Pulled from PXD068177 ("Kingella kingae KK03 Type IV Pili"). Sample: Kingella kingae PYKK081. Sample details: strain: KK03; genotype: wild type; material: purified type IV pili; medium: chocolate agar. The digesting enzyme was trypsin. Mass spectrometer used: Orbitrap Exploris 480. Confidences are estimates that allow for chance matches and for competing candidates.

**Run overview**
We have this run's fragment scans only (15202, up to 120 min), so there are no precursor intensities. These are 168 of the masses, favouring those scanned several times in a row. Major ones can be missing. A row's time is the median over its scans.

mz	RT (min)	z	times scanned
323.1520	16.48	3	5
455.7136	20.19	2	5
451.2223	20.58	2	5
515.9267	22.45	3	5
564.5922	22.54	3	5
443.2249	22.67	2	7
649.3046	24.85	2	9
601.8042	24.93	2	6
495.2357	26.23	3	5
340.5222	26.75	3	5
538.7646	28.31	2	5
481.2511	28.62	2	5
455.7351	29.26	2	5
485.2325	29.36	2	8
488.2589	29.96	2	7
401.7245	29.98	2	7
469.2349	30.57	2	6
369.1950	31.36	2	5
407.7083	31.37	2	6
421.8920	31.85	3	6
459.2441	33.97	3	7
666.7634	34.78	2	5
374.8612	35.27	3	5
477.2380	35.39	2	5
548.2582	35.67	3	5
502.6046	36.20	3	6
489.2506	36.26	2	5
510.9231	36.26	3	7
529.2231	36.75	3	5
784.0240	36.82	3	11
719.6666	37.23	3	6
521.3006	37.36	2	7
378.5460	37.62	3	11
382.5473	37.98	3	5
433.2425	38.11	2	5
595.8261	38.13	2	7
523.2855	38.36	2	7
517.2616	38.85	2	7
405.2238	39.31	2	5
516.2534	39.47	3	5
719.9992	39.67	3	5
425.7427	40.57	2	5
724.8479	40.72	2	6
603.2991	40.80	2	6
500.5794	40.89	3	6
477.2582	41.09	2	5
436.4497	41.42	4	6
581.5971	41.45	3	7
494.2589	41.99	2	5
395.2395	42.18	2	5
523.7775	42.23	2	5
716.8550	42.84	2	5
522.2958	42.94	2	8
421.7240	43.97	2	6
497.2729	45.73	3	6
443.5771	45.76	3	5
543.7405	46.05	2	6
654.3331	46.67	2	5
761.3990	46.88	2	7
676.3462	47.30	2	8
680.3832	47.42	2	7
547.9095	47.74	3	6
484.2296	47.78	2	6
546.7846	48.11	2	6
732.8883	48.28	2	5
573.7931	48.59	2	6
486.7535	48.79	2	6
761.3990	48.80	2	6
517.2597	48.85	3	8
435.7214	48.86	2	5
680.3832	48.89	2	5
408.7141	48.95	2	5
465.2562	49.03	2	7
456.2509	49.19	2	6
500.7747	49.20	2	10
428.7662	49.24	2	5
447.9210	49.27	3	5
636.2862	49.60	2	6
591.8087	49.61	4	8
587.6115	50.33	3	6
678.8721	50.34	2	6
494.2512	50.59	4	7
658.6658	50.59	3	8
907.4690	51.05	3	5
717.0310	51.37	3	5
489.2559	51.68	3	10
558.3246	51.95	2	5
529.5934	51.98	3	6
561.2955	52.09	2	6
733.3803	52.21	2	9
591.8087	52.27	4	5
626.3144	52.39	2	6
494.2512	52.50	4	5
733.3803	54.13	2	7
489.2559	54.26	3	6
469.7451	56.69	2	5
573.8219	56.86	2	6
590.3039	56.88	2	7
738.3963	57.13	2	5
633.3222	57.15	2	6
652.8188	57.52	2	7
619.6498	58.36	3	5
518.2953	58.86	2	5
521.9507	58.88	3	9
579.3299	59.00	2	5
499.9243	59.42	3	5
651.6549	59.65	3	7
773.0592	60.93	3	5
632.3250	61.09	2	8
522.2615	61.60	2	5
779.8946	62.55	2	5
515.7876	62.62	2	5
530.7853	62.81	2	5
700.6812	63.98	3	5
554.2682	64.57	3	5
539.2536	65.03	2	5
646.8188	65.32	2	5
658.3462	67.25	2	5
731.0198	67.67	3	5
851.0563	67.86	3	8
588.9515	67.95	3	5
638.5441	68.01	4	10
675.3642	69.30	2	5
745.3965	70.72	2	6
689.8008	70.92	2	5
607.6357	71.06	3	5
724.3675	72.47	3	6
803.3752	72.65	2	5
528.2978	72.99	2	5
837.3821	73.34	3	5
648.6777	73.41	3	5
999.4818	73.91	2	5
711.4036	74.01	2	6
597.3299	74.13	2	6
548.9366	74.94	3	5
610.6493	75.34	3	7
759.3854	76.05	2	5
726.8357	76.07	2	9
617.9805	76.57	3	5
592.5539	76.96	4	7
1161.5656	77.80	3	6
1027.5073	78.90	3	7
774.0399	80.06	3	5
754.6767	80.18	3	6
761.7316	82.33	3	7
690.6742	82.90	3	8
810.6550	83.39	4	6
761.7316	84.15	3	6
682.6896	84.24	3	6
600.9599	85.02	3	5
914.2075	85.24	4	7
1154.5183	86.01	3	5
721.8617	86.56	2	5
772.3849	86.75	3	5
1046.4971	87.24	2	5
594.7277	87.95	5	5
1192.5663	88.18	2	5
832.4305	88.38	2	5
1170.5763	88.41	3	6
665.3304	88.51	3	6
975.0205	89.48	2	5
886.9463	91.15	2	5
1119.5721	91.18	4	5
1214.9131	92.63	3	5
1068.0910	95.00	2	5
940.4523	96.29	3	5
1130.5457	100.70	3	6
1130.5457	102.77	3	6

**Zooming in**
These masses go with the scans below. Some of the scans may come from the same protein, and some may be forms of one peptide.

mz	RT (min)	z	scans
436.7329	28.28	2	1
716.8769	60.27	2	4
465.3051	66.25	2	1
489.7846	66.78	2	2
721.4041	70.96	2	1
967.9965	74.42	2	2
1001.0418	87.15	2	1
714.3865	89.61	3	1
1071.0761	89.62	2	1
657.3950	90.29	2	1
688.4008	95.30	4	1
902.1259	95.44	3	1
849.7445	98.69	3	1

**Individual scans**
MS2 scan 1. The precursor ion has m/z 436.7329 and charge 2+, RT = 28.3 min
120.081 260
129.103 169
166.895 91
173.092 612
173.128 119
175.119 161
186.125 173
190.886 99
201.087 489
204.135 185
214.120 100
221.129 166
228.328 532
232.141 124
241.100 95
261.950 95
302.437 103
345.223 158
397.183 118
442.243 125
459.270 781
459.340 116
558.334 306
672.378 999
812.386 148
Peak identities: a2 at 173.092; y1 at 175.119; internal-NV-CO at 186.125; b2 at 201.087; internal-NV at 214.120; y2 at 232.141; y3 at 345.223; y4-NH3 at 442.243; y4 at 459.270; y5 at 558.334; y6 at 672.378
Peptide call: AENVNLGR (very high, 99%)

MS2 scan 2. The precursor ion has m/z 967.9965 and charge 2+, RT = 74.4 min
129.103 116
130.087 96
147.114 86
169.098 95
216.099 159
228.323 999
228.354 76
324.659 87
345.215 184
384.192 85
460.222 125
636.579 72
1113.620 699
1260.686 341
Peak identities: y1-H2O at 129.103; y1-NH3 at 130.087; y1 at 147.114; internal-PA at 169.098; b2 at 216.099; b4 at 384.192; internal-PAYQ at 460.222; y11 at 1113.620; y12 at 1260.686
Peptide call: TNPAYQFPETTTGPAVIK (high, 90%)

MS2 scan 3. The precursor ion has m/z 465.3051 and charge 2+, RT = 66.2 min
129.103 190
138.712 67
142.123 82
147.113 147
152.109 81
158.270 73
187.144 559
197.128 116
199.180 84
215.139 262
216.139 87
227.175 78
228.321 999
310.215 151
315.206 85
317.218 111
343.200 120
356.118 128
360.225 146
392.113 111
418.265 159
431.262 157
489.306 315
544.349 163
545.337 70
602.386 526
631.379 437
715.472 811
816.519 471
Peak identities: y1-H2O at 129.103; y1 at 147.113; a2 at 187.144; b2-H2O at 197.128; internal-II-CO at 199.180; b2 at 215.139; internal-II at 227.175; b3-H2O at 310.215; y3 at 317.218; internal-IATG at 343.200; y4 at 418.265; y5 at 489.306; y6 at 602.386; y7 at 715.472; y8 at 816.519
Peptide call: ITIIATGLK (very high, 99%)

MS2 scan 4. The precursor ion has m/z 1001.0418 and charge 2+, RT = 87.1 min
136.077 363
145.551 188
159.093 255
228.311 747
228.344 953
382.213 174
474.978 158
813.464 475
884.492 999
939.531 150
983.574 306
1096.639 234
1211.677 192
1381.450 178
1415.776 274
Peak identities: y8 at 813.464; y9 at 884.492; y10 at 983.574; y11 at 1096.639; y12 at 1211.677; y14 at 1415.776
Peptide call: VLTGQSGFDLVAPSIANVGR (high, 90%)

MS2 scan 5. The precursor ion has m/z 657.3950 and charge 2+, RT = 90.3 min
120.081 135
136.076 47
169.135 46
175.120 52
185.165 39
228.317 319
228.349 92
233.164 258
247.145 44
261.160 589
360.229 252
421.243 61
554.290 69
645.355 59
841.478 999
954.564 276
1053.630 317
Peak identities: imm F at 120.081; y1 at 175.120; a2 at 233.164; internal-FV at 247.145; b2 at 261.160; b3 at 360.229; y7++ at 421.243; y5 at 645.355; y7 at 841.478; y8 at 954.564; y9 at 1053.630
Peptide call: IFVLPVEEVIR (very high, 99%)

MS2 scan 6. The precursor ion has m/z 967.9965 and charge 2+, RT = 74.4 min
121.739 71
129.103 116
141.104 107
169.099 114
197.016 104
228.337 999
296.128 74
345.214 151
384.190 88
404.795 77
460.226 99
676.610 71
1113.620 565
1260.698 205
Same precursor as scan 2 and at about the same time. Shared peaks include scan 2's b4, y11 and y12.
Peak identities: y1-H2O at 129.103; b3-NH3 at 296.128; b4 at 384.190; y11 at 1113.620; y12 at 1260.698
Peptide call: TNPAYQFPETTTGPAVIK (low, 60%)

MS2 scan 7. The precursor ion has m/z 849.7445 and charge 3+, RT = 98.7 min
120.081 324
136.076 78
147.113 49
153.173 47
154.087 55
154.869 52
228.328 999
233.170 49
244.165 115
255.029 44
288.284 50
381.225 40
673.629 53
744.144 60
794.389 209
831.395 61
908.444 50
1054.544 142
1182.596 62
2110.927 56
Peak identities: imm F at 120.081; imm Y at 136.076; y1 at 147.113; y2 at 244.165; y3 at 381.225; y6 at 794.389; y8 at 1054.544; y9 at 1182.596
Peptide call: QEDFIQSIADAFQFISYYHPK (high, 90%)

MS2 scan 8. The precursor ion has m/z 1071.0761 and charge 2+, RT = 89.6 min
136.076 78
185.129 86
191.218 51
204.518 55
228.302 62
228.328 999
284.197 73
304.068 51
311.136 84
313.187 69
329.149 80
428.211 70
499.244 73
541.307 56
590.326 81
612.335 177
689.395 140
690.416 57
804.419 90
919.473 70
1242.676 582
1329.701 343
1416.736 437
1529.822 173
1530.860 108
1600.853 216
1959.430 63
Peak identities: b2 at 185.129; b3 at 284.197; internal-EQA-H2O at 311.136; internal-QAI at 313.187; internal-EQA at 329.149; internal-AVEQ at 428.211; y6 at 590.326; b6 at 612.335; y7 at 689.395; y8 at 804.419; y12 at 1242.676; y13 at 1329.701; y14 at 1416.736; y15 at 1529.822; y16 at 1600.853
Peptide call: IAVEQAISSPLLDDVSLSGAR (very high, 99%)

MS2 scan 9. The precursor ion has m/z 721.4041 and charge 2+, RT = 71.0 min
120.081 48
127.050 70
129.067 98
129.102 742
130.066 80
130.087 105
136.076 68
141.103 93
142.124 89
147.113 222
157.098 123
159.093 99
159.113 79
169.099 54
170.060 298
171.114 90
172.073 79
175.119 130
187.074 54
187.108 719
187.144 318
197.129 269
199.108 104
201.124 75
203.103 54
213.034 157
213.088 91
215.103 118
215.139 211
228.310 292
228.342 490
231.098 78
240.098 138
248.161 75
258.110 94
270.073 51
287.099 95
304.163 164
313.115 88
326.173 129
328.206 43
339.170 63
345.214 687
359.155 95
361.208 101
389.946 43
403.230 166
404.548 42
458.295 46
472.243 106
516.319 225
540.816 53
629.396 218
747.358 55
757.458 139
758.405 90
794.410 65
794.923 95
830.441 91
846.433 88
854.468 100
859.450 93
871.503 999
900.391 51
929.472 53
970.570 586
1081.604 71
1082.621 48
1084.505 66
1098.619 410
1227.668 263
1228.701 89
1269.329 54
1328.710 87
Peak identities: y1 at 175.119; a2 at 187.144; b2-H2O at 197.129; b2 at 215.139; y2 at 304.163; b3-H2O at 326.173; internal-TEQ at 359.155; y3 at 403.230; b4 at 472.243; y4 at 516.319; y9-H2O++ at 540.816; y5 at 629.396; y6 at 757.458; y7-NH3 at 854.468; y7 at 871.503; y8 at 970.570; y9-NH3 at 1081.604; y9 at 1098.619; y10 at 1227.668; y11 at 1328.710
Peptide call: LTEQVNQLLVER (very high, 99%)

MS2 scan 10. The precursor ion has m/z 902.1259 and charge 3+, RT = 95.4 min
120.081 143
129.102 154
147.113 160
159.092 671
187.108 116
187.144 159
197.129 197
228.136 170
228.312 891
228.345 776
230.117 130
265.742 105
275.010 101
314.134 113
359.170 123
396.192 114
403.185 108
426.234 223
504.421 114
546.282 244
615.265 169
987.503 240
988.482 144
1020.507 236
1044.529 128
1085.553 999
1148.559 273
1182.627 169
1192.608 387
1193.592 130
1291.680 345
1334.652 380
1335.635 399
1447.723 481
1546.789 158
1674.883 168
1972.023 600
Peak identities: imm F at 120.081; imm W at 159.092; a2 at 187.144; b2-H2O at 197.129; internal-DPT at 314.134; internal-PTVQ at 426.234; y4 at 546.282; y8 at 1020.507; y9 at 1148.559; y10 at 1334.652; y11 at 1447.723; y12 at 1546.789; y13 at 1674.883; y16 at 1972.023
Peptide call: ITQGAFDPTVQVLWQQFAQHFSR (high, 90%)

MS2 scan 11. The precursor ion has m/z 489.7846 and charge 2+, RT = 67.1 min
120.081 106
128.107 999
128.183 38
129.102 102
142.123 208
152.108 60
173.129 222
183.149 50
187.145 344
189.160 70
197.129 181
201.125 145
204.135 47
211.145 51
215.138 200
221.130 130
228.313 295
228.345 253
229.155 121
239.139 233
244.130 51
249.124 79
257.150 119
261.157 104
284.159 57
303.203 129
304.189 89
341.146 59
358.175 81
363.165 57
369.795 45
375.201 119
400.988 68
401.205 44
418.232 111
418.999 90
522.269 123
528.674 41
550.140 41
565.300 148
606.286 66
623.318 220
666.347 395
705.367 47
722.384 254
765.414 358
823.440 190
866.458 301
Peak identities: none made
Peptide call: unknown

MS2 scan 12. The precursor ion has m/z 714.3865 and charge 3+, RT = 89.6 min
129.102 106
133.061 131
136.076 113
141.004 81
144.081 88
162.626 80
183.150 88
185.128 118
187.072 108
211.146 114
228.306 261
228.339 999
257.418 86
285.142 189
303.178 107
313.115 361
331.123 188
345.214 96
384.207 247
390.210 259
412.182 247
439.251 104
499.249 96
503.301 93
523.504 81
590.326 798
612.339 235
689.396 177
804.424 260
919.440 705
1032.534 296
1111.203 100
Same neutral mass as scan 8, at another charge and at about the same time. The peaks in common include that scan's b2, b6, y6, y7 and y8.
Peak identities: internal-PL-CO at 183.150; b2 at 185.128; internal-PL at 211.146; y3 at 303.178; y4 at 390.210; y5 at 503.301; y6 at 590.326; b6 at 612.339; y7 at 689.396; y8 at 804.424; y9 at 919.440; y10 at 1032.534
Peptide call: IAVEQAISSPLLDDVSLSGAR (very high, 99%)

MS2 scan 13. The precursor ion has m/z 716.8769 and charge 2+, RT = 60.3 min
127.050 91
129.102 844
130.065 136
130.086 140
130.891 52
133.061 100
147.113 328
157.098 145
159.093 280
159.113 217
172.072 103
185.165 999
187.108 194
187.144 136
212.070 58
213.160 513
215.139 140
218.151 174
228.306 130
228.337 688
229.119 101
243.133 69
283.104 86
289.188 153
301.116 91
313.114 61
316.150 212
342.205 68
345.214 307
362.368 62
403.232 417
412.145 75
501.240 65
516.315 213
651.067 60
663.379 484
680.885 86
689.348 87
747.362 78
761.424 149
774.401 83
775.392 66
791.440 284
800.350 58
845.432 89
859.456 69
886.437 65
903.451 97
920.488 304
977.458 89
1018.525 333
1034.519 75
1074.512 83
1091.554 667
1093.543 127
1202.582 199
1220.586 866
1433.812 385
Peak identities: none made
Peptide call: none found

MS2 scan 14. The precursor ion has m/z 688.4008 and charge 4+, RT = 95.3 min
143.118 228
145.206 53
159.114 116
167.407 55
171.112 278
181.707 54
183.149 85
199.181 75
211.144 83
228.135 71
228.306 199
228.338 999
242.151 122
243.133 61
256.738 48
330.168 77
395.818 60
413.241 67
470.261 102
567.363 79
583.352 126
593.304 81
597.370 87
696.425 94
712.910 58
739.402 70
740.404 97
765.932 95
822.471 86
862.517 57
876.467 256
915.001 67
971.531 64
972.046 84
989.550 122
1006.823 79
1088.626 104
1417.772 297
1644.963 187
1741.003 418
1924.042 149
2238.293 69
Peak identities: a2 at 143.118; y3++ at 159.114; b2 at 171.112; internal-PL-CO at 183.149; internal-PL at 211.144; y6+++ at 228.135; b3 at 242.151; internal-EI at 243.133; internal-ISE at 330.168; internal-AVEI at 413.241; b5 at 470.261; y5 at 567.363; b6 at 583.352; b7 at 696.425; y7 at 739.402; y14++ at 765.932; y15++ at 822.471; y8 at 876.467; y18++ at 971.531; y9 at 989.550; y10 at 1088.626; y13 at 1417.772; b16-H2O at 1644.963; y16 at 1741.003; y18-H2O at 1924.042
Peptide call: VAAVEILLNSPLISELVLHGDIHAVK (very high, 99%)

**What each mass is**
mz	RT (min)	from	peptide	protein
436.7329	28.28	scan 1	AENVNLGR	Periplasmic protein (A0AAX2J490)
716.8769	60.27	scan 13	unknown	-
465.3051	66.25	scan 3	ITIIATGLK	ftsZ
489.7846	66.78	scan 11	unknown	-
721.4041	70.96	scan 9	LTEQVNQLLVER	Periplasmic protein (A0AAX2J490)
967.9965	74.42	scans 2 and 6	TNPAYQFPETTTGPAVIK	ftsZ
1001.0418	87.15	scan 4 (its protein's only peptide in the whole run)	VLTGQSGFDLVAPSIANVGR	Putrescine-binding periplasmic protein (A0AAX2J4J7) (rests on one peptide)
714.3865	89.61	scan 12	IAVEQAISSPLLDDVSLSGAR	ftsZ
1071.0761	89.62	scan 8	IAVEQAISSPLLDDVSLSGAR	ftsZ
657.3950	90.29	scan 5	IFVLPVEEVIR	glnB
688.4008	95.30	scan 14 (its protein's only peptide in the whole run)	VAAVEILLNSPLISELVLHGDIHAVK	Twitching mobility protein (A0AAX2J4D0) (rests on one peptide)
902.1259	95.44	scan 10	ITQGAFDPTVQVLWQQFAQHFSR	apbE
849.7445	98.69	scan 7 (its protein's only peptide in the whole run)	QEDFIQSIADAFQFISYYHPK	fumB (rests on one peptide)

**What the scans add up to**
- Scans 1 and 9: 2 peptides of Periplasmic protein (NCTC10529_00556, A0AAX2J490). These scans cover residues 40-51 and 75-82 of its 110 residues.
- Scans 2, 3, 8 and 12: 3 peptides of Cell division protein FtsZ (ftsZ, A0AAX2J449). These scans cover residues 2-19, 242-262 and 314-322 of its 396 residues. Scan 6 may belong here too.